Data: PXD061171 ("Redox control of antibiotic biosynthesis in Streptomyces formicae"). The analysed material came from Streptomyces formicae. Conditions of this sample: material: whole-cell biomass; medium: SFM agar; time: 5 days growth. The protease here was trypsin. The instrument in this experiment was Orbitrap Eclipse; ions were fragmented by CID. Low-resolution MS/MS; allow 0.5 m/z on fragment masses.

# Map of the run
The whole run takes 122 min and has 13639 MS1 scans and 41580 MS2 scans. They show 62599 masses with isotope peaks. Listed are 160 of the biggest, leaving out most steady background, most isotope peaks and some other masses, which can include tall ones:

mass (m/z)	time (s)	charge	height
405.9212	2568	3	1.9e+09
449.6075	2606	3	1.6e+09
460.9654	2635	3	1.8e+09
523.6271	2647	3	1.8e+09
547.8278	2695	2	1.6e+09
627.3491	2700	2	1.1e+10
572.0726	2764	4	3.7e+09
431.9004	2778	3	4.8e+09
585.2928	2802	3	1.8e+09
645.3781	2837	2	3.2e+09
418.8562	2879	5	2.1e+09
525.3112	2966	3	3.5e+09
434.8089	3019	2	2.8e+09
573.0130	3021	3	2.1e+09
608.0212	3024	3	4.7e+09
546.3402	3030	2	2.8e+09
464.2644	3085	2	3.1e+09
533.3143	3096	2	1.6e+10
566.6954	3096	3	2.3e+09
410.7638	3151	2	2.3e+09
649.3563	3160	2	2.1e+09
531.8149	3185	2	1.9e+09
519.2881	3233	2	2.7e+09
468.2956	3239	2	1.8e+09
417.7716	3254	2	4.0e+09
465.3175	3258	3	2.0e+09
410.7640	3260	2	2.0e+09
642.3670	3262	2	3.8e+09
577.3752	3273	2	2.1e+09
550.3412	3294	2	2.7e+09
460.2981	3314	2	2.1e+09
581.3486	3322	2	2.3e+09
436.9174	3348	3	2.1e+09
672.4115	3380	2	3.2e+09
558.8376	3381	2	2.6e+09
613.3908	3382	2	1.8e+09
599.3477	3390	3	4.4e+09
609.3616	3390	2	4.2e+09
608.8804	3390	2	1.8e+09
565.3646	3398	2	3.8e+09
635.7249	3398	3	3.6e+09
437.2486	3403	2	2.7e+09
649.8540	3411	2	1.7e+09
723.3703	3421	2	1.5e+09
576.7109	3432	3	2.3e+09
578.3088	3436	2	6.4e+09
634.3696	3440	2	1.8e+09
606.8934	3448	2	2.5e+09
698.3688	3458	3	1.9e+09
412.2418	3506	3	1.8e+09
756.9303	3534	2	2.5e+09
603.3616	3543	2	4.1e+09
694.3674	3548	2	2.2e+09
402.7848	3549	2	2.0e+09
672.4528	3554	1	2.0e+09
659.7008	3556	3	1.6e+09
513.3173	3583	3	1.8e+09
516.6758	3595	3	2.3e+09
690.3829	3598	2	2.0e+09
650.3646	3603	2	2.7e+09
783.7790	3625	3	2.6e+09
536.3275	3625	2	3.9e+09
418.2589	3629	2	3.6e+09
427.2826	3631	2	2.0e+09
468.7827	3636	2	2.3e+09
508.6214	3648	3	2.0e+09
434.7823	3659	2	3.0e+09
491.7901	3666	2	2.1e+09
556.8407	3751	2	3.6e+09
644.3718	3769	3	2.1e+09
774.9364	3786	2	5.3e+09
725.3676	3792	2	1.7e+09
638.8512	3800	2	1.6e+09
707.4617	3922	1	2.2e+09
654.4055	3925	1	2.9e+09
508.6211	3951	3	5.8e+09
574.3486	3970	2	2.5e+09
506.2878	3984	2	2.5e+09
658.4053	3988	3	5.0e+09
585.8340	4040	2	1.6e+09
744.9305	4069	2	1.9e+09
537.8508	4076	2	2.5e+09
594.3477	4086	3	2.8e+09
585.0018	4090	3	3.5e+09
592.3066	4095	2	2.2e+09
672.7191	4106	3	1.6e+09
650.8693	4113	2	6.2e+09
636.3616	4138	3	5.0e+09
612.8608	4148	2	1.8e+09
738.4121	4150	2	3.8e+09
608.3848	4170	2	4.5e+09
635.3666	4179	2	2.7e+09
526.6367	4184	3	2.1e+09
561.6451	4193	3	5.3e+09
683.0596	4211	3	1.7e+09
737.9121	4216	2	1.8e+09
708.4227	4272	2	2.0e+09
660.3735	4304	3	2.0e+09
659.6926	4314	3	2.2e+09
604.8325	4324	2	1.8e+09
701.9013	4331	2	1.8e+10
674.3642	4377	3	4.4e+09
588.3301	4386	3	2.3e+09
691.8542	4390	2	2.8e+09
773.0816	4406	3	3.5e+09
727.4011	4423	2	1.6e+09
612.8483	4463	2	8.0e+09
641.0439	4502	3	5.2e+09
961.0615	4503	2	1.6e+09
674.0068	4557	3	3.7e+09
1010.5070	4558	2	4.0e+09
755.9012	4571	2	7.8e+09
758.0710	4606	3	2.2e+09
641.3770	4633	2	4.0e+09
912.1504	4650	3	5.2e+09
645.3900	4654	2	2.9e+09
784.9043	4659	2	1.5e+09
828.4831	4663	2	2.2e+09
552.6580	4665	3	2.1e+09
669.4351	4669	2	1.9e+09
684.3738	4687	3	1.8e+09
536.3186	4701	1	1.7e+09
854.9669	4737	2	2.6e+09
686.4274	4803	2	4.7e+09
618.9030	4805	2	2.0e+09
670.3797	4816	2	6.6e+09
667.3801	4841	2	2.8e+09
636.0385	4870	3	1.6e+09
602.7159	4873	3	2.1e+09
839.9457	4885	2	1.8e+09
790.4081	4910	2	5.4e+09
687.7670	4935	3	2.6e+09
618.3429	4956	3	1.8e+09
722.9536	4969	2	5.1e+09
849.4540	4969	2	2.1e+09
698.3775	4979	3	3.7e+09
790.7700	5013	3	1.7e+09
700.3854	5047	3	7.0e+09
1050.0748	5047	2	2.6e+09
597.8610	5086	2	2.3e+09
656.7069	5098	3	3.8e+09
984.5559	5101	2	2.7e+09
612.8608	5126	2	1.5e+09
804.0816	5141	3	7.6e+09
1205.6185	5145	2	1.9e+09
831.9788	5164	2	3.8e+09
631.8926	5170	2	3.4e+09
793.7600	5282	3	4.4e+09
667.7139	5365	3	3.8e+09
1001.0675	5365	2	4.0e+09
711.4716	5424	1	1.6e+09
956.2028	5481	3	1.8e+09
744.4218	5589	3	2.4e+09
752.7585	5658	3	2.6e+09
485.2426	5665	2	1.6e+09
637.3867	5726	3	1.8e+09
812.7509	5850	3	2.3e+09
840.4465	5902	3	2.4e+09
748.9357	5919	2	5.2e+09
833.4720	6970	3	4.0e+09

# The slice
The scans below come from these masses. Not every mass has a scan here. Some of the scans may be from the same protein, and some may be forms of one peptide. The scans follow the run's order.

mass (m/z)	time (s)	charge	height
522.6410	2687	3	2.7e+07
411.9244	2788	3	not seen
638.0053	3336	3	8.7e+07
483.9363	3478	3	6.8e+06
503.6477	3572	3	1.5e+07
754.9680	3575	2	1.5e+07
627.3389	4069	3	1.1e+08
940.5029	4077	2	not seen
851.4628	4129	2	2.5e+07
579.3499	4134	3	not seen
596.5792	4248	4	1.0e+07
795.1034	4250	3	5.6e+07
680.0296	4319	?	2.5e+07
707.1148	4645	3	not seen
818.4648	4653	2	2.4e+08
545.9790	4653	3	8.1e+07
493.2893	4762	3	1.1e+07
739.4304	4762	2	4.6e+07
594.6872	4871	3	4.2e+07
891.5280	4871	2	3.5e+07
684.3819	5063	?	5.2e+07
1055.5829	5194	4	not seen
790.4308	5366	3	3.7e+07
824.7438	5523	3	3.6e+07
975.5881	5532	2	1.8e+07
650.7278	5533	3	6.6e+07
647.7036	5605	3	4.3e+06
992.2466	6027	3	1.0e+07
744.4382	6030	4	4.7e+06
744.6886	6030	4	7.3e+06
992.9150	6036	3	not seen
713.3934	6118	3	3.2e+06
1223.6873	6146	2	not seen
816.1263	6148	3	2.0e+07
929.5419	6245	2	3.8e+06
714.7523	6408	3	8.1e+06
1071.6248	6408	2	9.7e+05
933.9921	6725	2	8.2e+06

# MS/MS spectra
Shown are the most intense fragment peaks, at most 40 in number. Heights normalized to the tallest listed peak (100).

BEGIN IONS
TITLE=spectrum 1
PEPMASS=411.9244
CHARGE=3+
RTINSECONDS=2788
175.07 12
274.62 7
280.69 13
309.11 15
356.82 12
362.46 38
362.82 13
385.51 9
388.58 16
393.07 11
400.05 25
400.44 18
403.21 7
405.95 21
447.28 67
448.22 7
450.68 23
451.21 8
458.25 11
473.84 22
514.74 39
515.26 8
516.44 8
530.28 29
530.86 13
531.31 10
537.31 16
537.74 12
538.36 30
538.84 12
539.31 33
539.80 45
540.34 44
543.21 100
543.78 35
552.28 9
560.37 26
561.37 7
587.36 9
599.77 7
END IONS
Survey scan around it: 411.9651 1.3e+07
Fragment annotation:
175.07 → y1+
274.62 → b2++
458.25 → y4+
473.84 → b6++
530.28 → b7++ or b2-H2O+
587.36 → y5+
Candidate: [+304.2071]-SRVEAVIR
Match probability: 90%
Other contenders: none close

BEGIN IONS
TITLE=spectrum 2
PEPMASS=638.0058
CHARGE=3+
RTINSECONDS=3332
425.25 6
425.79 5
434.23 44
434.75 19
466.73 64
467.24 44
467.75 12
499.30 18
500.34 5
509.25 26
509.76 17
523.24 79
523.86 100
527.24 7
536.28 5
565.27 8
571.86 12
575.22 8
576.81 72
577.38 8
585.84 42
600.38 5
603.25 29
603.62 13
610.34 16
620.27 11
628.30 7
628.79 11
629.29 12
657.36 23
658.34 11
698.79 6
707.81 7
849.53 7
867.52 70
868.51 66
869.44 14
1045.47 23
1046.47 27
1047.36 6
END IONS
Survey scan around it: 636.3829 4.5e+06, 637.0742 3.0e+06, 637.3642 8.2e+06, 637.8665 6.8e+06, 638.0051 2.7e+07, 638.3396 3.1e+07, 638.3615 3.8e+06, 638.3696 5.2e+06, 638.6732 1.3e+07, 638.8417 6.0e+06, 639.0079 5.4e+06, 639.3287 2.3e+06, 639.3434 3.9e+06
Fragment annotation:
425.25 → y9-H2O++
434.23 → y9++
466.73 → b6++
499.30 → y5+ or b2+
523.24 → b7++
571.86 → b8++
600.38 → y6+
628.79 → b9++
657.36 → y7+
658.34 → y7+ iso1
849.53 → y9-H2O+
867.52 → y9+
1045.47 → b7+
Candidate: [+304.2071]-HGC[+57.0215]GTDIPLGTPVAGR
Match probability: 99%
Other contenders: none close

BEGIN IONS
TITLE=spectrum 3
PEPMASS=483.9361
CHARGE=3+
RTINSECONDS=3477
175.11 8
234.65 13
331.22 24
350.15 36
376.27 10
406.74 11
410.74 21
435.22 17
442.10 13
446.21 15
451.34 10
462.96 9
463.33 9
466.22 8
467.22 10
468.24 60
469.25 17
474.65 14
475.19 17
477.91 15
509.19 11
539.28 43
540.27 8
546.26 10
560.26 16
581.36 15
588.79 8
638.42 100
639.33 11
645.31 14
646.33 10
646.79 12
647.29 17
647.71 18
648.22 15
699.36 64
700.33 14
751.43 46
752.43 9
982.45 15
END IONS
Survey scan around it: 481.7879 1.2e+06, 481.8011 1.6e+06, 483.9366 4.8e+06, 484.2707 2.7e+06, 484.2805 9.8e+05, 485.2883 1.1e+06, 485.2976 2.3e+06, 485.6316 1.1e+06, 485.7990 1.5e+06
Fragment annotation:
175.11 → y1+
234.65 → y4++ or b1++
331.22 → y3+
350.15 → y6++
406.74 → y7++
435.22 → y8++
468.24 → y4+ or b1+
477.91 → p-H2O+++
539.28 → y5+
540.27 → y5+ iso1
560.26 → b7++
581.36 → b2+
588.79 → b8++
638.42 → b9++ or b3+
699.36 → y6+
700.33 → y6+ iso1
751.43 → b4+
752.43 → b4+ iso1
982.45 → y9+ or b6+
Candidate: [+304.2071]-YLGIC[+57.0215]AHGVR
Match probability: 99%
Other contenders: none close

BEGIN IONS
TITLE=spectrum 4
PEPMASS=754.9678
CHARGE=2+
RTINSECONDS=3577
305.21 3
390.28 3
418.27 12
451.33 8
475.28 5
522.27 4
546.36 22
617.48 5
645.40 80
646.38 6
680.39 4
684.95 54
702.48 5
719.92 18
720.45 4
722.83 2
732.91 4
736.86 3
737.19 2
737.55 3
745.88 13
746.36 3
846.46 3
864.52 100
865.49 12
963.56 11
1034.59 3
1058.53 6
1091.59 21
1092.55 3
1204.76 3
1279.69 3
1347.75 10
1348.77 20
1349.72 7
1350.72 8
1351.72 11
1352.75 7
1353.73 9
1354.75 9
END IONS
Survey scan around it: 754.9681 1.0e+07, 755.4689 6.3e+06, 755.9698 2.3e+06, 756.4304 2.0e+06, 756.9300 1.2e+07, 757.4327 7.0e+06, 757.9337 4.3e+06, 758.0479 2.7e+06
Fragment annotation:
390.28 → a1+
418.27 → b1+
451.33 → y1+
475.28 → b2+
522.27 → y2+
546.36 → b3+
617.48 → a4+
645.40 → b4+
646.38 → b4+ iso1
680.39 → y4+
745.88 → p-H2O++
846.46 → y6-H2O+
864.52 → y6+
865.49 → y6+ iso1
963.56 → y7+
1034.59 → y8+
1058.53 → b9+
1091.59 → y9+
1092.55 → y9+ iso1
Candidate: [+304.2071]-LGAVPSGTAK[+304.2071]
Match probability: 99%
Other contenders: none close

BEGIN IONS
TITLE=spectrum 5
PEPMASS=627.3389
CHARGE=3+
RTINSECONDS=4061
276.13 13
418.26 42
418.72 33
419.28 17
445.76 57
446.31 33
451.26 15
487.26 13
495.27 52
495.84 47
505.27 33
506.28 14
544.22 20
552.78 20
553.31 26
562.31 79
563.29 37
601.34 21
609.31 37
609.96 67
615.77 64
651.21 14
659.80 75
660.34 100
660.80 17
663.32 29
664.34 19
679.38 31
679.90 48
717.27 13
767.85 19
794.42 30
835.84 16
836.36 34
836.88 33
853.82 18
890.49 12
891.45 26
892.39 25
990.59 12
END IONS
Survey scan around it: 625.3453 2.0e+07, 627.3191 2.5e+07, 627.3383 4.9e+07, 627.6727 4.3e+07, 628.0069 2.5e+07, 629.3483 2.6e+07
Fragment annotation:
276.13 → y2+
446.31 → y9++
495.84 → y10++
505.27 → y5+
506.28 → y5+ iso1
552.78 → b8++
562.31 → y6+
563.29 → y6+ iso1
609.31 → b9++
660.34 → b10++
663.32 → y7+
679.38 → b11-H2O++
717.27 → b12++
767.85 → b13++
853.82 → b15++
890.49 → b6+
891.45 → y9+
990.59 → y10+
Candidate: [+304.2071]-ADLTNAVDLTGGTATR
Match probability: 90%
Other contenders: none close

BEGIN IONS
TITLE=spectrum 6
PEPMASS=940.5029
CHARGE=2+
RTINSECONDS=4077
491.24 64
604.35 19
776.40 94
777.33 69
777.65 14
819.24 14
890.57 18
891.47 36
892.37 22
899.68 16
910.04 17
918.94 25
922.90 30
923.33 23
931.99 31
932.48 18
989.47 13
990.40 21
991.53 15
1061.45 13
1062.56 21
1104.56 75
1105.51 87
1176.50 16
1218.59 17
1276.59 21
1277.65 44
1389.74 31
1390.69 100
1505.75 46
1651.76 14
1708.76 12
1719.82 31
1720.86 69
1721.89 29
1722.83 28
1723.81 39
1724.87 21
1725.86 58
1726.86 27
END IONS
The same neutral mass as scan 5, in a different charge state and at about the same time. Shared peaks include that scan's b6+, y9+ and y10+.
Fragment annotation:
491.24 → b2+
604.35 → b3+
776.40 → y8+
819.24 → b5+
890.57 → b6+
891.47 → y9+
892.37 → y9+ iso1
932.48 → p-NH3++
989.47 → b7+
990.40 → y10+
991.53 → y10+ iso1
1061.45 → y11+
1104.56 → b8+
1276.59 → y13+
1389.74 → y14+
Candidate: [+304.2071]-ADLTNAVDLTGGTATR
Match probability: 90%
Other contenders: none close

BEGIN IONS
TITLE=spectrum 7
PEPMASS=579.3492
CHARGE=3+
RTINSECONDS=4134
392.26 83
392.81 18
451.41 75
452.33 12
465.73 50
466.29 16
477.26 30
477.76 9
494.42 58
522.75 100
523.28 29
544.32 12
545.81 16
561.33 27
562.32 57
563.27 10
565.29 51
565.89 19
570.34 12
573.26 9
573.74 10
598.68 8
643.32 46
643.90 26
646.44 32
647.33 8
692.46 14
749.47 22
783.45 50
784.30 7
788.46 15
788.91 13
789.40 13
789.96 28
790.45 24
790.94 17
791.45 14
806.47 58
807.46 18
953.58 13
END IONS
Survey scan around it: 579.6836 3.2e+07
Fragment annotation:
392.26 → b4++
451.41 → y1+
452.33 → y1+ iso1
465.73 → b5++
477.26 → y6++
494.42 → b6++
522.75 → b7++
545.81 → y7++
561.33 → y2-H2O+
562.32 → y2-NH3+
563.27 → y2-NH3+ iso1
570.34 → b8-H2O++
643.32 → b9++
646.44 → b3+
647.33 → b3+ iso1
692.46 → y3+
749.47 → y4+
783.45 → b4+
784.30 → b4+ iso1
806.47 → y5+
807.46 → y5+ iso1
953.58 → y6+
Candidate: [+304.2071]-LVEHFGGLQK[+304.2071]
Match probability: 99%
Other contenders: none close

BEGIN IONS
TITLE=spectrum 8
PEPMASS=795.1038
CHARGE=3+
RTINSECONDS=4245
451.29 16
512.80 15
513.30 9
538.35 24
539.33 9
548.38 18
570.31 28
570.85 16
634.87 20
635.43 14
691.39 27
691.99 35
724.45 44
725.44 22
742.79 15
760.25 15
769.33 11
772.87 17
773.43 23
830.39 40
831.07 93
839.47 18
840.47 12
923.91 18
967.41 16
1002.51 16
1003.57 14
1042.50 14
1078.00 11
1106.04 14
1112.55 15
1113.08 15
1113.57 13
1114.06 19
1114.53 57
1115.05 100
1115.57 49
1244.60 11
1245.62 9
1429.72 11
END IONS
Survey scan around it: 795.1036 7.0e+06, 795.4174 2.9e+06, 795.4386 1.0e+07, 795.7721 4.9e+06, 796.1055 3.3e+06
Fragment annotation:
451.29 → y1+
512.80 → b4++
538.35 → y2+
539.33 → y2+ iso1
570.31 → b5++
634.87 → b6++
691.39 → b7++
724.45 → y3+
725.44 → y3+ iso1
772.87 → b8++
830.39 → b9++
839.47 → y4+
840.47 → y4+ iso1
923.91 → b10++
967.41 → b11++
1002.51 → y5+
1244.60 → y7+
1245.62 → y7+ iso1
Candidate: [+304.2071]-K[+304.2071]ATDDELYDWSK[+304.2071]
Match probability: 99%
Other contenders: none close

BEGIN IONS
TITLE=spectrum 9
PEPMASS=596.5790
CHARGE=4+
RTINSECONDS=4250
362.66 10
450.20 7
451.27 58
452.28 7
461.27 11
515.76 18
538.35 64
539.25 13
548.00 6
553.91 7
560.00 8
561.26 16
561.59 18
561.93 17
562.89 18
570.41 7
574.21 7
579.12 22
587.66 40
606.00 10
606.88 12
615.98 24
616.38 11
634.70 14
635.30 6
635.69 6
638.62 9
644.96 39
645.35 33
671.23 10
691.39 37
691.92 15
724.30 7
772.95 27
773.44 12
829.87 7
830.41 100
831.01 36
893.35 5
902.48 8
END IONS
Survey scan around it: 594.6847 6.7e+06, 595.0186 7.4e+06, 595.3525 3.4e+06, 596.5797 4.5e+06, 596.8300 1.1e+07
The same neutral mass as scan 8, in a different charge state and at about the same time. The peaks in common include scan 8's b5++, b6++, b7++, b8++, b9++, y1+, y2+ and y3+.
Fragment annotation:
451.27 → y1+
452.28 → y1+ iso1
538.35 → y2+
539.25 → y2+ iso1
570.41 → b5++
634.70 → b6++
691.39 → b7++
724.30 → y3+
772.95 → b8++
830.41 → b9++
Candidate: [+304.2071]-K[+304.2071]ATDDELYDWSK[+304.2071]
Match probability: 99%
Other contenders: none close

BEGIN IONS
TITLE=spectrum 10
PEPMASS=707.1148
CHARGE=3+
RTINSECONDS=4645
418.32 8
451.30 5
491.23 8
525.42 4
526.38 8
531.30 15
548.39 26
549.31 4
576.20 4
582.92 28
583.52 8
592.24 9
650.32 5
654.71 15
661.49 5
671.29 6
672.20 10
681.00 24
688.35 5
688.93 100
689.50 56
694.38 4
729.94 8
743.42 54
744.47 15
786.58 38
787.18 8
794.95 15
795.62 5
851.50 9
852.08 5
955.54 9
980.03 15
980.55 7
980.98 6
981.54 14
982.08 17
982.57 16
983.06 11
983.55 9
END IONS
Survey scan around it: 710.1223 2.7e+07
Fragment annotation:
418.32 → b1+
451.30 → y1+
531.30 → b2+ or y2-NH3+
548.39 → y2+
549.31 → y2+ iso1
582.92 → y5++
661.49 → y3+
688.93 → y7++
694.38 → b7++
729.94 → b8++
743.42 → b4+
744.47 → b4+ iso1
786.58 → b9++
794.95 → y9++
851.50 → y10++
955.54 → b6+
Candidate: [+304.2071]-LLPDPDK[+304.2071]ALPK[+304.2071]
Match probability: 99%
Other contenders: none close

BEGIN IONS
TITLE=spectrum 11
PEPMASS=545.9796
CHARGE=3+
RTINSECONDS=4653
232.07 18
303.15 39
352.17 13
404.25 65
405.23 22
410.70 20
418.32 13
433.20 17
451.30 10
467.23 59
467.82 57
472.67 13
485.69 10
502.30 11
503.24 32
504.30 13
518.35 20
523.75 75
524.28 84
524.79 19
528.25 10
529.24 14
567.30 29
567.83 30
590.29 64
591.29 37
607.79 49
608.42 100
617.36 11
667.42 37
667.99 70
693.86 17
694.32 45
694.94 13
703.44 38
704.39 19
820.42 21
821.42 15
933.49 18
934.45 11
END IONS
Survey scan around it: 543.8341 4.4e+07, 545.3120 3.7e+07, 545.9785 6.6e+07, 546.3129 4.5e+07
Fragment annotation:
232.07 → y2+
303.15 → y3+
352.17 → y7++
404.25 → y4+
405.23 → y4+ iso1
410.70 → b5++
467.23 → b6++
503.24 → y5+
504.30 → y5+ iso1
524.28 → b7++
567.30 → b8++
590.29 → y6+
607.79 → b9-H2O++
667.42 → b10++
693.86 → b11-H2O++
820.42 → b5+
933.49 → b6+
934.45 → b6+ iso1
Candidate: [+304.2071]-EGDTLLISVTAGR
Match probability: 99%
Other contenders: none close

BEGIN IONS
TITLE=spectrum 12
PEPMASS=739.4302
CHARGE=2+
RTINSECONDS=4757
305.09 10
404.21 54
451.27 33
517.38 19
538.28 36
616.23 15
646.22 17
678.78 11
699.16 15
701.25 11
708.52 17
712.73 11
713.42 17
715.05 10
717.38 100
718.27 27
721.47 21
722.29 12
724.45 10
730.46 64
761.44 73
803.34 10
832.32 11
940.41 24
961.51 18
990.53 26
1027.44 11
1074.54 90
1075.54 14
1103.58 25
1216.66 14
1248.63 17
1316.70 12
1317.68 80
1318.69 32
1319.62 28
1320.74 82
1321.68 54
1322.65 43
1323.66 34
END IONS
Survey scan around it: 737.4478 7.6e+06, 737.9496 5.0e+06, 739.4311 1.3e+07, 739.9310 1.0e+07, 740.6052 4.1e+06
Fragment annotation:
404.21 → b1+
517.38 → b2+
538.28 → y10++
717.38 → y7+
718.27 → y7+ iso1
730.46 → p-H2O++
761.44 → b4+
832.32 → y8+
961.51 → y9+
990.53 → b7+
1074.54 → y10+
1075.54 → y10+ iso1
1103.58 → b8+
1216.66 → b9+
Candidate: [+304.2071]-VLEDSAAILSR
Match probability: 99%
Other contenders: none close

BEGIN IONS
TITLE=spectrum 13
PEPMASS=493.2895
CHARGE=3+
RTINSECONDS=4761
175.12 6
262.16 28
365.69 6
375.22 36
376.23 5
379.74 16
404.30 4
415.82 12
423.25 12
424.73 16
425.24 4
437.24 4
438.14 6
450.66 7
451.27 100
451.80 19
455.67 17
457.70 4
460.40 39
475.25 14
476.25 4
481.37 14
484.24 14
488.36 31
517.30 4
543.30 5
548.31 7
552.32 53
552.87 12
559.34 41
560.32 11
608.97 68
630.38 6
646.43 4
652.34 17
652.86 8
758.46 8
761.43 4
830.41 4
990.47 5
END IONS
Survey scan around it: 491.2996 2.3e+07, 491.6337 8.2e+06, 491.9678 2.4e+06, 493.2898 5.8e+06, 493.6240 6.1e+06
The same neutral mass as scan 12, at another charge and at about the same time. The peaks in common include scan 12's b1+, b2+, b4+ and b7+.
Fragment annotation:
175.12 → y1+
262.16 → y2+
375.22 → y3+
404.30 → b1+
415.82 → b5-H2O++
424.73 → b5++
451.27 → b6-H2O++
460.40 → b6++
481.37 → y9++
488.36 → y4+
517.30 → b2+
543.30 → b8-H2O++
552.32 → b8++
559.34 → y5+
560.32 → y5+ iso1
608.97 → b9++
630.38 → y6+
646.43 → b3+
652.34 → b10++
761.43 → b4+
830.41 → b5-H2O+
990.47 → b7+
Candidate: [+304.2071]-VLEDSAAILSR
Match probability: 99%
Other contenders: none close

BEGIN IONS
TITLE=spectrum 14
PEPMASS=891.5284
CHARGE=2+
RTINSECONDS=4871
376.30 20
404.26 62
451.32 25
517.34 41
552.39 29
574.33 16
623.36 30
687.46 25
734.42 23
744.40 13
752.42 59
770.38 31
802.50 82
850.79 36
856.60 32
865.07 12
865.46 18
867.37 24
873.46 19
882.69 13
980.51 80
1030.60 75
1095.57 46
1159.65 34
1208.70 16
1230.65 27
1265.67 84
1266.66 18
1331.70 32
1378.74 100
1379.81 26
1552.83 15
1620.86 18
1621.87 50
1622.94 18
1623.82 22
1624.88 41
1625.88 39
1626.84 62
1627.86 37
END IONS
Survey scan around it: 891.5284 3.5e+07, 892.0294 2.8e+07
Fragment annotation:
376.30 → a1+
404.26 → b1+
451.32 → y1+
517.34 → b2+
552.39 → y2+
574.33 → b3+
623.36 → y3+
687.46 → b4+
734.42 → y4-H2O+
752.42 → y4+
802.50 → b5+
867.37 → y5+
882.69 → p-H2O++
980.51 → y6+
1030.60 → b7+
1095.57 → y7+
1159.65 → b8+
1208.70 → y8+
1230.65 → b9+
1265.67 → y9+
1266.66 → y9+ iso1
1331.70 → b10+
1378.74 → y10+
1379.81 → y10+ iso1
Candidate: [+304.2071]-VIGLDIDEATK[+304.2071]
Match probability: 99%
Other contenders: none close

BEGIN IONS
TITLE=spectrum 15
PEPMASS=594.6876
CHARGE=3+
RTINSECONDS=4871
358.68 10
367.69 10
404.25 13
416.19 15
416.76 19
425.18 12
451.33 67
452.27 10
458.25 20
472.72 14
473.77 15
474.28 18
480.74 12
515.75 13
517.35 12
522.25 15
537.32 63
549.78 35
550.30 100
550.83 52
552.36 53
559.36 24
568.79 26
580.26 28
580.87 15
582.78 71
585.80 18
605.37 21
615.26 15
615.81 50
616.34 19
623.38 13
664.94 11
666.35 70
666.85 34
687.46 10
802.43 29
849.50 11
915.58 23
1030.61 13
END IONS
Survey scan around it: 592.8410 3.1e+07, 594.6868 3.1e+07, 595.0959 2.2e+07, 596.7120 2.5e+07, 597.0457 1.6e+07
Same neutral mass as scan 14, in a different charge state and at about the same time. The peaks in common include that scan's b1+, b2+, b4+, b5+, b7+, y1+, y2+ and y3+.
Fragment annotation:
404.25 → b1+
451.33 → y1+
452.27 → y1+ iso1
458.25 → b6++
515.75 → b7++
517.35 → b2+
552.36 → y2+
580.26 → b8++
615.81 → b9++
623.38 → y3+
666.35 → b10++
687.46 → b4+
802.43 → b5+
915.58 → b6+
1030.61 → b7+
Candidate: [+304.2071]-VIGLDIDEATK[+304.2071]
Match probability: 99%
Other contenders: none close

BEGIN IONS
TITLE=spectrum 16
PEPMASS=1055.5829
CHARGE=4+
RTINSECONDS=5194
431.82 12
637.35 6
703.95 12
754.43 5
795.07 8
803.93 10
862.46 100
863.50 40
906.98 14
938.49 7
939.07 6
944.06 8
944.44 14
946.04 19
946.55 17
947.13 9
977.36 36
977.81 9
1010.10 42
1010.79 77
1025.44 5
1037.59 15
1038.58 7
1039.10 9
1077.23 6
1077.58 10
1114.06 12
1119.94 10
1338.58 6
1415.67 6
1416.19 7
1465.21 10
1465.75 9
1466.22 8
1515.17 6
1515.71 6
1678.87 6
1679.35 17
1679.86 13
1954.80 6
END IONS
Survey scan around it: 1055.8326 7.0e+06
Fragment annotation:
431.82 → y6++
637.35 → y3+
703.95 → b8++
754.43 → b9++
803.93 → b10++
862.46 → y6+
863.50 → y6+ iso1
946.04 → b13++
1010.10 → b14++
1077.58 → y8+
1416.19 → b22++
1465.21 → b23++
1515.17 → b24++
1679.35 → b27++
Candidate: [+304.2071]-K[+304.2071]AIEDAGLTVGNIQGPQDDDALVVLSQPGAGEK[+304.2071] isolated at M+1
Match probability: 85%
Other contenders: other (prob. 15%)

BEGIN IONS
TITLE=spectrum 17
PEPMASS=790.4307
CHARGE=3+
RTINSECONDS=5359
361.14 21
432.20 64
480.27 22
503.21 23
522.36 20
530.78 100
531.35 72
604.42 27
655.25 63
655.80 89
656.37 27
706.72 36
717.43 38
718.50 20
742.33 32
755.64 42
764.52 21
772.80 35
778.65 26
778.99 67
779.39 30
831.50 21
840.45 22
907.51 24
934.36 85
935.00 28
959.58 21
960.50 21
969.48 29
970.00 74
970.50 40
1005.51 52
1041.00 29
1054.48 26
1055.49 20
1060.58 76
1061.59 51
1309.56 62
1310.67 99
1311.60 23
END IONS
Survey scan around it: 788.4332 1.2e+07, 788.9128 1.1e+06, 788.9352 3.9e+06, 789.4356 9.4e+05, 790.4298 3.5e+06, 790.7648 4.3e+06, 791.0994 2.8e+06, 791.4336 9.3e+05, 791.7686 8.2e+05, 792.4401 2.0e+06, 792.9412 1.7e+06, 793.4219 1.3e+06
Fragment annotation:
361.14 → y3+
432.20 → y4+
480.27 → b6++
503.21 → y5+
604.42 → b3+
655.80 → y12++
717.43 → b4+
718.50 → b4+ iso1
831.50 → b5+
907.51 → y8+
934.36 → b14++
959.58 → b6+
970.00 → b15++
1005.51 → b16++
1041.00 → b17++
1054.48 → y9+
1055.49 → y9+ iso1
1060.58 → b7+
1061.59 → b7+ iso1
1309.56 → y12+
Candidate: [+304.2071]-VTVLNQTPSAFYQLAAADR
Match probability: 99%
Other contenders: none close

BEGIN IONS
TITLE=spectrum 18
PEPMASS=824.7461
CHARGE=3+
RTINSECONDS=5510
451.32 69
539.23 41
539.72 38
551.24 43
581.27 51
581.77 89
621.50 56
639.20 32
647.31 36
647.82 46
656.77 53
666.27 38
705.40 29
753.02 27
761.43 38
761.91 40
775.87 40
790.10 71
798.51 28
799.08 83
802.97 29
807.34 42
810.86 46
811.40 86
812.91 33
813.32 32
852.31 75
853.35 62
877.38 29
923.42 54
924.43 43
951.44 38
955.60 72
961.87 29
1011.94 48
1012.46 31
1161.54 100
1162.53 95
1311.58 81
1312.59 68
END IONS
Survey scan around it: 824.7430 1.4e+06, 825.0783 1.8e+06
Fragment annotation: none made
Candidate: no reliable match

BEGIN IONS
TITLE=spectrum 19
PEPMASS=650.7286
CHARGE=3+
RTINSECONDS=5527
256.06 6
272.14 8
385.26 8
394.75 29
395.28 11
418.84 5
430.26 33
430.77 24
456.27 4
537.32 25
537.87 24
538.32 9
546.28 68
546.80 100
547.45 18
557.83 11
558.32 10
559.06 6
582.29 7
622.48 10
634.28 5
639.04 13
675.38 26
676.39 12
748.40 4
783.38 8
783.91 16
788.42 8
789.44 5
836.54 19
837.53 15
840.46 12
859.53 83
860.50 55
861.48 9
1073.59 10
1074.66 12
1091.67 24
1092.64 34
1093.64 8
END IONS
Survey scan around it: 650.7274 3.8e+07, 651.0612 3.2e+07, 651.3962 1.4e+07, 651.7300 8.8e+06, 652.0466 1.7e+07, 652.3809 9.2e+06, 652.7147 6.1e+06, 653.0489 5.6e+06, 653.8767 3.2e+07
Fragment annotation:
272.14 → y2+
385.26 → y3+
394.75 → b5++
418.84 → y8++
430.26 → b6++
456.27 → y4+
537.32 → y11-H2O++
546.80 → y11++
557.83 → b9++
582.29 → y12++
622.48 → y6-H2O+
675.38 → b4+
676.39 → b4+ iso1
748.40 → b13++
783.91 → b14++
788.42 → b5+
789.44 → b5+ iso1
836.54 → y8+
840.46 → b15++
859.53 → b6+
860.50 → b6+ iso1
1074.66 → y11-NH3+
1091.67 → y11+
Candidate: [+304.2071]-LAADLAPGTPVALALPR
Match probability: 90%
Other contenders: none close

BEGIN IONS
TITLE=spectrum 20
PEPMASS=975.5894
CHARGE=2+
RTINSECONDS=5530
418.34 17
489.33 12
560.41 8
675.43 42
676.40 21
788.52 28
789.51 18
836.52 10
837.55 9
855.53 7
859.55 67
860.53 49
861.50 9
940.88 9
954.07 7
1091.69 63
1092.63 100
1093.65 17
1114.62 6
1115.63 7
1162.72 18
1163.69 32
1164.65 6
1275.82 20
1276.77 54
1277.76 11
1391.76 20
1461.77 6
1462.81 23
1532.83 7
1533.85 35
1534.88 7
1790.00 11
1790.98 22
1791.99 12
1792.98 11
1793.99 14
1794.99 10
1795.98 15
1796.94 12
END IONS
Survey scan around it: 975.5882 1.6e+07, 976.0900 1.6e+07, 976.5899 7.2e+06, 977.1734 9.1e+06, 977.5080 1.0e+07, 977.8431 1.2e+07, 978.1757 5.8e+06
Same neutral mass as scan 19, at another charge and at about the same time. Recurring here: scan 19's b4+, b5+, b6+, y8+ and y11+.
Fragment annotation:
418.34 → b1+
489.33 → b2+
560.41 → b3+
675.43 → b4+
676.40 → b4+ iso1
788.52 → b5+
789.51 → b5+ iso1
836.52 → y8+
859.55 → b6+
1091.69 → y11+
1114.62 → b9+
1162.72 → y12+
1275.82 → y13+
1461.77 → y15+
1532.83 → y16+
Candidate: [+304.2071]-LAADLAPGTPVALALPR
Match probability: 90%
Other contenders: none close

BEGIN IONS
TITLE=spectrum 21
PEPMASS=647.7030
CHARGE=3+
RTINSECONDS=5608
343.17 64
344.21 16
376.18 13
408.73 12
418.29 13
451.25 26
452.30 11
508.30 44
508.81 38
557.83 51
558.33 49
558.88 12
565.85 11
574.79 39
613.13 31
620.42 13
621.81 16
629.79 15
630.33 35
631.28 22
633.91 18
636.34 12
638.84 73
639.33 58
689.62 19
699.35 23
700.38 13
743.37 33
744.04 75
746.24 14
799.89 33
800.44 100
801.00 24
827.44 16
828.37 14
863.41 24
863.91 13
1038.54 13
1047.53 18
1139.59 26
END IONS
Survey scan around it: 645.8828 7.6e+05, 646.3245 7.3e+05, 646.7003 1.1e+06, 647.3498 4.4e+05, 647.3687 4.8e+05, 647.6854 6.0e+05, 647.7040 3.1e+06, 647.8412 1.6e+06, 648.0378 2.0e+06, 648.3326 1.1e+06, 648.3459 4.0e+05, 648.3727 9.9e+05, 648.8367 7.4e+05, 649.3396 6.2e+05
Fragment annotation:
343.17 → y3+
376.18 → a1+
557.83 → b8++
613.13 → b9-H2O++
621.81 → b9++
699.35 → y7+
700.38 → y7+ iso1
743.37 → b12++
800.44 → b13++
827.44 → y8+
Candidate: [+304.2071]-VALDIQAVQGDALPQV
Match probability: 60%
Other contenders: other (prob. 40%)

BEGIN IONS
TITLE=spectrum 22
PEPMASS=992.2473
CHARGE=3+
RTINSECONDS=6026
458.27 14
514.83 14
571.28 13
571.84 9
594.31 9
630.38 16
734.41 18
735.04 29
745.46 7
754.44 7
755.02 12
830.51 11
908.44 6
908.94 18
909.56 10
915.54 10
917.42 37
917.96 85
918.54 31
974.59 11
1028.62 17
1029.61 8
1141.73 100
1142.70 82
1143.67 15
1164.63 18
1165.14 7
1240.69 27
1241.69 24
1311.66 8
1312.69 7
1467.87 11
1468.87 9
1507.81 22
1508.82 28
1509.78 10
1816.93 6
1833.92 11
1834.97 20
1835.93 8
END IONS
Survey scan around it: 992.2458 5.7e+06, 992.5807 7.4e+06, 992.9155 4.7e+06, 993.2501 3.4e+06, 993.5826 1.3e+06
Fragment annotation:
458.27 → y4+
514.83 → b7++
630.38 → y6+
734.41 → b11++
745.46 → b4+
754.44 → y15++
830.51 → y8+
908.44 → y18-H2O++
915.54 → b6+
917.96 → y18++
1028.62 → b7+
1029.61 → b7+ iso1
1141.73 → b8+
1142.70 → b8+ iso1
1143.67 → y11+
1164.63 → b20-H2O++ or b20-NH3++
1240.69 → y12+
1241.69 → y12+ iso1
1311.66 → y13+
1312.69 → y13+ iso1
1467.87 → b11+
1468.87 → b11+ iso1
1507.81 → y15+
1816.93 → y18-NH3+
1833.92 → y18+
Candidate: [+304.2071]-IAQQIGLLPQTPVAPEAITVGDLVAR
Match probability: 90%
Other contenders: none close

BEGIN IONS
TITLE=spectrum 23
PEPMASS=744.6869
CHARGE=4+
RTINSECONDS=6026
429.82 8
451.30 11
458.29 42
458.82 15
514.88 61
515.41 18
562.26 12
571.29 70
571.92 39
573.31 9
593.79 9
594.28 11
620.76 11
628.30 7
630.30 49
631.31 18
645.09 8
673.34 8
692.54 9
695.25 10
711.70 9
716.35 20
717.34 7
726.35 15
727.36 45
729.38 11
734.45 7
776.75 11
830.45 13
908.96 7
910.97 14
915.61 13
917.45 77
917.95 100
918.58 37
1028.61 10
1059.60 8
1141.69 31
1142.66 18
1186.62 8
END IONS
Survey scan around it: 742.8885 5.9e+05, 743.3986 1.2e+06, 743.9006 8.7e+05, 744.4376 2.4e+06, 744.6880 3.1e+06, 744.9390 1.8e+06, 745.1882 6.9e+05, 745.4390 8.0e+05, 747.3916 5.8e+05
Fragment annotation:
429.82 → b5++
458.29 → y4+
514.88 → b7++
571.29 → b8++
573.31 → y5+
620.76 → y12++
630.30 → y6+
631.31 → y6+ iso1
727.36 → b4-H2O+
729.38 → y7+
734.45 → b11++
830.45 → y8+
915.61 → b6+
917.95 → y18++
1028.61 → b7+
1141.69 → b8+
1142.66 → b8+ iso1
Candidate: [+304.2071]-IAQQIGLLPQTPVAPEAITVGDLVAR isolated at M+1
Match probability: 90%
Other contenders: none close

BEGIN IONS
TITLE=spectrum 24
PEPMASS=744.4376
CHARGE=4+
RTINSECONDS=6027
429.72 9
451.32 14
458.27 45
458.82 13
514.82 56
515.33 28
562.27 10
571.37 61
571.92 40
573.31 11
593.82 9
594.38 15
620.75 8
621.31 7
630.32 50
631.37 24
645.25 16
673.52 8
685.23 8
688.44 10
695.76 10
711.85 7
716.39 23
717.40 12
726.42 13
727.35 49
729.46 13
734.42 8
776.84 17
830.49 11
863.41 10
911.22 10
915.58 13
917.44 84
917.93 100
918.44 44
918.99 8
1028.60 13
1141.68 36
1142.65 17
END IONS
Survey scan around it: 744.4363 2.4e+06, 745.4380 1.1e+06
Same neutral mass as scan 22, at another charge and at about the same time. The peaks in common include that scan's b6+, b7+, b7++, b8+, y4+, y6+, y8+ and y18++.
Fragment annotation:
458.27 → y4+
514.82 → b7++
571.37 → b8++
573.31 → y5+
621.31 → y12++
630.32 → y6+
631.37 → y6+ iso1
727.35 → b4-H2O+
729.46 → y7+
830.49 → y8+
915.58 → b6+
917.93 → y18++
1028.60 → b7+
1141.68 → b8+
1142.65 → b8+ iso1
Candidate: [+304.2071]-IAQQIGLLPQTPVAPEAITVGDLVAR
Match probability: 90%
Other contenders: none close

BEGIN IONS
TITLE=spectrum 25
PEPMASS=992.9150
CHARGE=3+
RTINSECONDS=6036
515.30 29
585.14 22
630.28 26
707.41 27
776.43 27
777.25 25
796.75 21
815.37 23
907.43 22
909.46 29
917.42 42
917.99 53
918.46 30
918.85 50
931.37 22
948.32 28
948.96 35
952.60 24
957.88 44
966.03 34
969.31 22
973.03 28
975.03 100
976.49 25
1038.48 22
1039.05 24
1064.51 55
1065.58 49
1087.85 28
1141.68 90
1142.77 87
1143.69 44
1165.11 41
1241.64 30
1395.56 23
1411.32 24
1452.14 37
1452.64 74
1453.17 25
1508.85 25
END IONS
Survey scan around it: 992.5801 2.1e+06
Fragment annotation:
630.28 → y6+
907.43 → b15-H2O++
917.99 → y18++
1141.68 → b8+
Candidate: [+304.2071]-IAQQIGLLPQTPVAPEAITVGDLVAR isolated at M+2
Match probability: 45%
Other contenders: other (prob. 55%)

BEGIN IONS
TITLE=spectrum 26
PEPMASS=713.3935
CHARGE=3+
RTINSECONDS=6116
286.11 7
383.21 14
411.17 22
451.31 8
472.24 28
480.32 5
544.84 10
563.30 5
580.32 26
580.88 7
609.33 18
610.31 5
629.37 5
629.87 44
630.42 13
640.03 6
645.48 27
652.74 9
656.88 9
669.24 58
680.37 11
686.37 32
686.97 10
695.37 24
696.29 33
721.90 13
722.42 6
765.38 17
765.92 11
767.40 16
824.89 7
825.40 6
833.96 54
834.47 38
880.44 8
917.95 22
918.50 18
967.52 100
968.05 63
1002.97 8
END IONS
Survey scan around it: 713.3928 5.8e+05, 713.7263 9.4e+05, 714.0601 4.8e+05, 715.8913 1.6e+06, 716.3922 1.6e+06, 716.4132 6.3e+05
Fragment annotation:
286.11 → y3-H2O+
472.24 → y5+
480.32 → b6++
544.84 → b7++
609.33 → y6+
610.31 → y6+ iso1
629.87 → b9++
686.37 → b10++
696.29 → y7+
721.90 → b11++
765.38 → b12++
767.40 → y8+
824.89 → b13-H2O++
833.96 → b13++
880.44 → y9+
917.95 → b15++
967.52 → b16++
1002.97 → b17++
Candidate: [+304.2071]-IELGEIEAVLASHPAVAD
Match probability: 90%
Other contenders: none close

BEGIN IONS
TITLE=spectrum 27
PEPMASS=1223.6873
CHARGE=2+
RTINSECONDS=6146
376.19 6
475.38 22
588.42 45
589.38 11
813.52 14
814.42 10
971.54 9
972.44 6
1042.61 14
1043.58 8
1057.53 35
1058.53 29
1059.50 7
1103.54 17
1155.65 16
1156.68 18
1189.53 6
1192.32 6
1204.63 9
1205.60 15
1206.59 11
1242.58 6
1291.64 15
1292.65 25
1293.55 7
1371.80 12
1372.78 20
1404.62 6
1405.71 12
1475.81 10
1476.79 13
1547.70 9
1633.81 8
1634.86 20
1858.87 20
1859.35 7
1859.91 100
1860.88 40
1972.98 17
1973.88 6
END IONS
Fragment annotation:
376.19 → b1+
475.38 → b2+
588.42 → b3+
589.38 → b3+ iso1
813.52 → b5+ or y7+
971.54 → b7+
972.44 → b7+ iso1
1042.61 → b8+
1043.58 → b8+ iso1
1057.53 → y9+
1058.53 → y9+ iso1
1155.65 → b9+
1204.63 → y10+
1242.58 → b10+
1291.64 → y11+
1371.80 → b11-H2O+
1372.78 → b11-NH3+
1404.62 → y12+
1475.81 → y13+
1633.81 → y15+
1858.87 → y17+
Candidate: [+304.2071]-AVLPQSAALSFPFPVEDVVR
Match probability: 99%
Other contenders: none close

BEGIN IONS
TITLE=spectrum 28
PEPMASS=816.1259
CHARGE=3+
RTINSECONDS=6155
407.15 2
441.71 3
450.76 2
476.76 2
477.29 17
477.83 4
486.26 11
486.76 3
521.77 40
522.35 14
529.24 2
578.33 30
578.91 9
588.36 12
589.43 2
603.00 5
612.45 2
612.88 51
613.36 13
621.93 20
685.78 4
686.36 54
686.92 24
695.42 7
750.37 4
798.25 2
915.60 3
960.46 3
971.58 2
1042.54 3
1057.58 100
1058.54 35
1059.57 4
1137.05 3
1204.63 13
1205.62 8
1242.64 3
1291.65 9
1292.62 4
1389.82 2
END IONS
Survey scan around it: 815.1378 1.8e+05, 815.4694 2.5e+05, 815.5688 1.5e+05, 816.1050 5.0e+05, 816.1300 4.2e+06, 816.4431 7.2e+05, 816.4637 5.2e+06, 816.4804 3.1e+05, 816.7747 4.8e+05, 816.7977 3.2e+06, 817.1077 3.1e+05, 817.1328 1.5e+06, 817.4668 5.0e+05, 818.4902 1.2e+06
Same neutral mass as scan 27, in a different charge state and at about the same time. Shared peaks include scan 27's b3+, b7+, b8+, b10+, y9+, y10+ and y11+.
Fragment annotation:
450.76 → b6++
486.26 → b7++
521.77 → b8++
529.24 → y9++
578.33 → b9++
588.36 → b3+
589.43 → b3+ iso1
603.00 → y10++
612.88 → b10-H2O++
621.93 → b10++
686.36 → b11-H2O++
695.42 → b11++
915.60 → b15++
960.46 → y8+
971.58 → b7+
1042.54 → b8+
1057.58 → y9+
1058.54 → y9+ iso1
1204.63 → y10+
1205.62 → y10+ iso1
1242.64 → b10+
1291.65 → y11+
1292.62 → y11+ iso1
1389.82 → b11+
Candidate: [+304.2071]-AVLPQSAALSFPFPVEDVVR
Match probability: 90%
Other contenders: none close

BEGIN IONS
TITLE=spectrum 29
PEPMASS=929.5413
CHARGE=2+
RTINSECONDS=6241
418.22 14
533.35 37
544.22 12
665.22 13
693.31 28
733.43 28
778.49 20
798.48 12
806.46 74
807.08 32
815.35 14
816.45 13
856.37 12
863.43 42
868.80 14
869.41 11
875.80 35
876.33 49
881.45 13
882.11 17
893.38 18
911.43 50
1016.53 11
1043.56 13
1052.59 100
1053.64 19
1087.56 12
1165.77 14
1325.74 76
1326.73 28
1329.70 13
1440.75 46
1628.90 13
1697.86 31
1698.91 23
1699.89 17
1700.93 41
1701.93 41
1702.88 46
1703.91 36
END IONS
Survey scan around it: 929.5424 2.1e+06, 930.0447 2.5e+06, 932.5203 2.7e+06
Fragment annotation:
418.22 → b1+
533.35 → b2+
665.22 → a3+
693.31 → b3+
778.49 → a4+
806.46 → b4+
1016.53 → b6+
1052.59 → y10+
1053.64 → y10+ iso1
1087.56 → b7+
1165.77 → y11+
1325.74 → y12+
1326.73 → y12+ iso1
1329.70 → b9+
1440.75 → y13+
Candidate: [+304.2071]-LDC[+57.0215]IPLALELAAVR
Match probability: 99%
Other contenders: none close

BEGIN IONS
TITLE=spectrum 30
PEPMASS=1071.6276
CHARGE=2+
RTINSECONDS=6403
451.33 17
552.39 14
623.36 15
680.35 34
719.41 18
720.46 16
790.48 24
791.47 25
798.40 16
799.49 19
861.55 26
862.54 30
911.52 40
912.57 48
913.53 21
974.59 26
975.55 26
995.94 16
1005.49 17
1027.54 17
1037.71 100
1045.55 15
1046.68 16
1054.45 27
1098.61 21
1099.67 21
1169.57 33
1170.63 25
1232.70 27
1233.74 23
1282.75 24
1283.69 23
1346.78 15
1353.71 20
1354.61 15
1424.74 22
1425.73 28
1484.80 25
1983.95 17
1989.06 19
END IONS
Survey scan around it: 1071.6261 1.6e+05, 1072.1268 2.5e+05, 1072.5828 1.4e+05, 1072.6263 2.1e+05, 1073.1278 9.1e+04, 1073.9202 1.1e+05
Fragment annotation:
719.41 → b4+
790.48 → b5+
798.40 → y8+
861.55 → b6+
911.52 → y9+
974.59 → b7+
1027.54 → b8-H2O+
1045.55 → b8+
1098.61 → b9-H2O+
1484.80 → a13+
Candidate: [+304.2071]-STLLAALAADLPAAEGVVR
Match probability: 90%
Other contenders: none close

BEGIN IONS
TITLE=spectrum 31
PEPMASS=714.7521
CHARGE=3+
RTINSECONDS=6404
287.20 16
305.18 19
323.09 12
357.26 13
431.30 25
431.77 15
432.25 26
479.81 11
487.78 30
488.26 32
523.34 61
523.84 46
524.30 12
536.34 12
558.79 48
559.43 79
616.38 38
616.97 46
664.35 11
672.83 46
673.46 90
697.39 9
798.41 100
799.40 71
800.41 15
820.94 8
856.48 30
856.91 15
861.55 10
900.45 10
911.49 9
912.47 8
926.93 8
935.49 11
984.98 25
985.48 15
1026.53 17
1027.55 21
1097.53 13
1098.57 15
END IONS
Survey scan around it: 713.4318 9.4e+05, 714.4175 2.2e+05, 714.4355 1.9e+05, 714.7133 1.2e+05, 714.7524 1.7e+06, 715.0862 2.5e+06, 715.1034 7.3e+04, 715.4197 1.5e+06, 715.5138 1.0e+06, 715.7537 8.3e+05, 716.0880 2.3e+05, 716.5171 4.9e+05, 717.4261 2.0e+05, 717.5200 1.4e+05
The same neutral mass as scan 30, at another charge and at about the same time. Shared peaks include that scan's b6+, y8+ and y9+.
Fragment annotation:
558.79 → b9++
559.43 → y5+
616.38 → b10++
672.83 → b11++
798.41 → y8+
856.91 → b15++
861.55 → b6+
911.49 → y9+
935.49 → b17++
984.98 → b18++
1026.53 → y10+
1027.55 → b8-H2O+
1097.53 → y11+
1098.57 → b9-H2O+
Candidate: [+304.2071]-STLLAALAADLPAAEGVVR
Match probability: 90%
Other contenders: none close

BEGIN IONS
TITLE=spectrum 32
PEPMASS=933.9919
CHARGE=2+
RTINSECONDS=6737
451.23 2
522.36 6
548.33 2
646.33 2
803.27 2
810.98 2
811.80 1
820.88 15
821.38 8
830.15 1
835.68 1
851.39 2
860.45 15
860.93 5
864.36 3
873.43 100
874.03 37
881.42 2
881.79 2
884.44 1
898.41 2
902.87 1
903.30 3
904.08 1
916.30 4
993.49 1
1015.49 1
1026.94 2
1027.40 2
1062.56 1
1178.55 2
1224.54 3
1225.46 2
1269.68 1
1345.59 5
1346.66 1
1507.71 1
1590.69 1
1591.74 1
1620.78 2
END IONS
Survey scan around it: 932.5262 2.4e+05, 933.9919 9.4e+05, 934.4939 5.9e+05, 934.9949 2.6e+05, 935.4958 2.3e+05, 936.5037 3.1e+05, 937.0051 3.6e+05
Fragment annotation: none made
Candidate: no confident match

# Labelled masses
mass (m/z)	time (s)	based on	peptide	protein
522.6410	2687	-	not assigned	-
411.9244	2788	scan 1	[+304.2071]-SRVEAVIR	Protein yceI (A0A291QBV9)
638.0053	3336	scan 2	[+304.2071]-HGC[+57.0215]GTDIPLGTPVAGR	Siderophore biosynthesis non-ribosomal peptide synthetase modules (A0A291Q9R1)
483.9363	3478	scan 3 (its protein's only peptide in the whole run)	[+304.2071]-YLGIC[+57.0215]AHGVR	Superfamily II DNA and RNA helicase (A0A291QGX1) (rests on one peptide)
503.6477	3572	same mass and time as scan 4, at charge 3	[+304.2071]-LGAVPSGTAK[+304.2071]	Siderophore biosynthesis non-ribosomal peptide synthetase modules (A0A291Q9R1)
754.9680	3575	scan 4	[+304.2071]-LGAVPSGTAK[+304.2071]	Siderophore biosynthesis non-ribosomal peptide synthetase modules (A0A291Q9R1)
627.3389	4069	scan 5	[+304.2071]-ADLTNAVDLTGGTATR	Siderophore biosynthesis non-ribosomal peptide synthetase modules (A0A291Q9R1)
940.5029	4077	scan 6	[+304.2071]-ADLTNAVDLTGGTATR	Siderophore biosynthesis non-ribosomal peptide synthetase modules (A0A291Q9R1)
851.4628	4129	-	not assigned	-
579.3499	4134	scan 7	[+304.2071]-LVEHFGGLQK[+304.2071]	disA
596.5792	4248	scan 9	[+304.2071]-K[+304.2071]ATDDELYDWSK[+304.2071]	Aminopeptidase (A0A291Q4Z8)
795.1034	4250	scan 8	[+304.2071]-K[+304.2071]ATDDELYDWSK[+304.2071]	Aminopeptidase (A0A291Q4Z8)
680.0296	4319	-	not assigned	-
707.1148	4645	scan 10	[+304.2071]-LLPDPDK[+304.2071]ALPK[+304.2071]	Putative oxidoreductase (A0A291QI11)
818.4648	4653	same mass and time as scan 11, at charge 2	[+304.2071]-EGDTLLISVTAGR	Putative oxidoreductase (A0A291QI11)
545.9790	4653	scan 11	[+304.2071]-EGDTLLISVTAGR	Putative oxidoreductase (A0A291QI11)
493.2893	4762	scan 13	[+304.2071]-VLEDSAAILSR	disA
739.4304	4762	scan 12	[+304.2071]-VLEDSAAILSR	disA
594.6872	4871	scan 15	[+304.2071]-VIGLDIDEATK[+304.2071]	non-specific serine/threonine protein kinase (A0A291QC80)
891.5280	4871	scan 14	[+304.2071]-VIGLDIDEATK[+304.2071]	non-specific serine/threonine protein kinase (A0A291QC80)
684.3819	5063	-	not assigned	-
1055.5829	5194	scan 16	[+304.2071]-K[+304.2071]AIEDAGLTVGNIQGPQDDDALVVLSQPGAGEK[+304.2071] isolated at M+1	non-specific serine/threonine protein kinase (A0A291QC80)
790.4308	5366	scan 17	[+304.2071]-VTVLNQTPSAFYQLAAADR	Siderophore biosynthesis non-ribosomal peptide synthetase modules (A0A291Q9R1)
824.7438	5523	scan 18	not assigned	-
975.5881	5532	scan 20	[+304.2071]-LAADLAPGTPVALALPR	Siderophore biosynthesis non-ribosomal peptide synthetase modules (A0A291Q9R1)
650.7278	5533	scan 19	[+304.2071]-LAADLAPGTPVALALPR	Siderophore biosynthesis non-ribosomal peptide synthetase modules (A0A291Q9R1)
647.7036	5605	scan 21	[+304.2071]-VALDIQAVQGDALPQV (uncertain)	Protein yceI (A0A291QBV9), if the peptide is right
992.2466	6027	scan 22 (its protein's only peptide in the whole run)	[+304.2071]-IAQQIGLLPQTPVAPEAITVGDLVAR	ABC-type Fe3+-siderophore transport system, ATPase component (A0A291QAD3) (rests on one peptide)
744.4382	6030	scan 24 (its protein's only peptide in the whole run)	[+304.2071]-IAQQIGLLPQTPVAPEAITVGDLVAR	ABC-type Fe3+-siderophore transport system, ATPase component (A0A291QAD3) (rests on one peptide)
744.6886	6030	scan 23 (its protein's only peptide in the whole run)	[+304.2071]-IAQQIGLLPQTPVAPEAITVGDLVAR isolated at M+1	ABC-type Fe3+-siderophore transport system, ATPase component (A0A291QAD3) (rests on one peptide)
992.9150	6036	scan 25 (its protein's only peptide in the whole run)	[+304.2071]-IAQQIGLLPQTPVAPEAITVGDLVAR isolated at M+2 (only a guess)	ABC-type Fe3+-siderophore transport system, ATPase component (A0A291QAD3), if the peptide is right (rests on one peptide)
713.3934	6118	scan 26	[+304.2071]-IELGEIEAVLASHPAVAD	Siderophore biosynthesis non-ribosomal peptide synthetase modules (A0A291Q9R1)
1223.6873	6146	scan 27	[+304.2071]-AVLPQSAALSFPFPVEDVVR	Heme ABC transporter, ATPase component HmuV (A0A291Q674)
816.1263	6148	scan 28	[+304.2071]-AVLPQSAALSFPFPVEDVVR	Heme ABC transporter, ATPase component HmuV (A0A291Q674)
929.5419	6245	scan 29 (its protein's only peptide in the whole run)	[+304.2071]-LDC[+57.0215]IPLALELAAVR	Adenylyl cyclase class-3 (A0A291Q9N2) (rests on one peptide)
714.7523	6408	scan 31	[+304.2071]-STLLAALAADLPAAEGVVR	Heme ABC transporter, ATPase component HmuV (A0A291Q674)
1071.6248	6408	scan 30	[+304.2071]-STLLAALAADLPAAEGVVR	Heme ABC transporter, ATPase component HmuV (A0A291Q674)
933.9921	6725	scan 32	not assigned	-

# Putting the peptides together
- Scans 2, 4, 5, 6, 17, 19, 20 and 26: 6 peptides of Siderophore biosynthesis non-ribosomal peptide synthetase modules (KY5_3423, A0A291Q9R1). These scans cover residues 107-122, 506-522, 1345-1360, 1453-1462, 1786-1804 and 1971-1988 of its 2423 residues.
- Scans 7, 12 and 13: 2 peptides of DNA integrity scanning protein DisA (disA, A0A291QDF0). These scans cover residues 154-164 and 325-334 of its 374 residues.
- Scans 10 and 11: 2 peptides of Putative oxidoreductase (KY5_6139, A0A291QI11). These scans cover residues 42-54 and 88-98 of its 133 residues.
- Scans 14, 15 and 16: 2 peptides of non-specific serine/threonine protein kinase (KY5_4098c, A0A291QC80). These scans cover residues 448-458 and 593-625 of its 669 residues.
- Scans 27, 28, 30 and 31: 2 peptides of Heme ABC transporter, ATPase component HmuV (KY5_2272, A0A291Q674). These scans cover residues 67-85 and 104-123 of its 285 residues.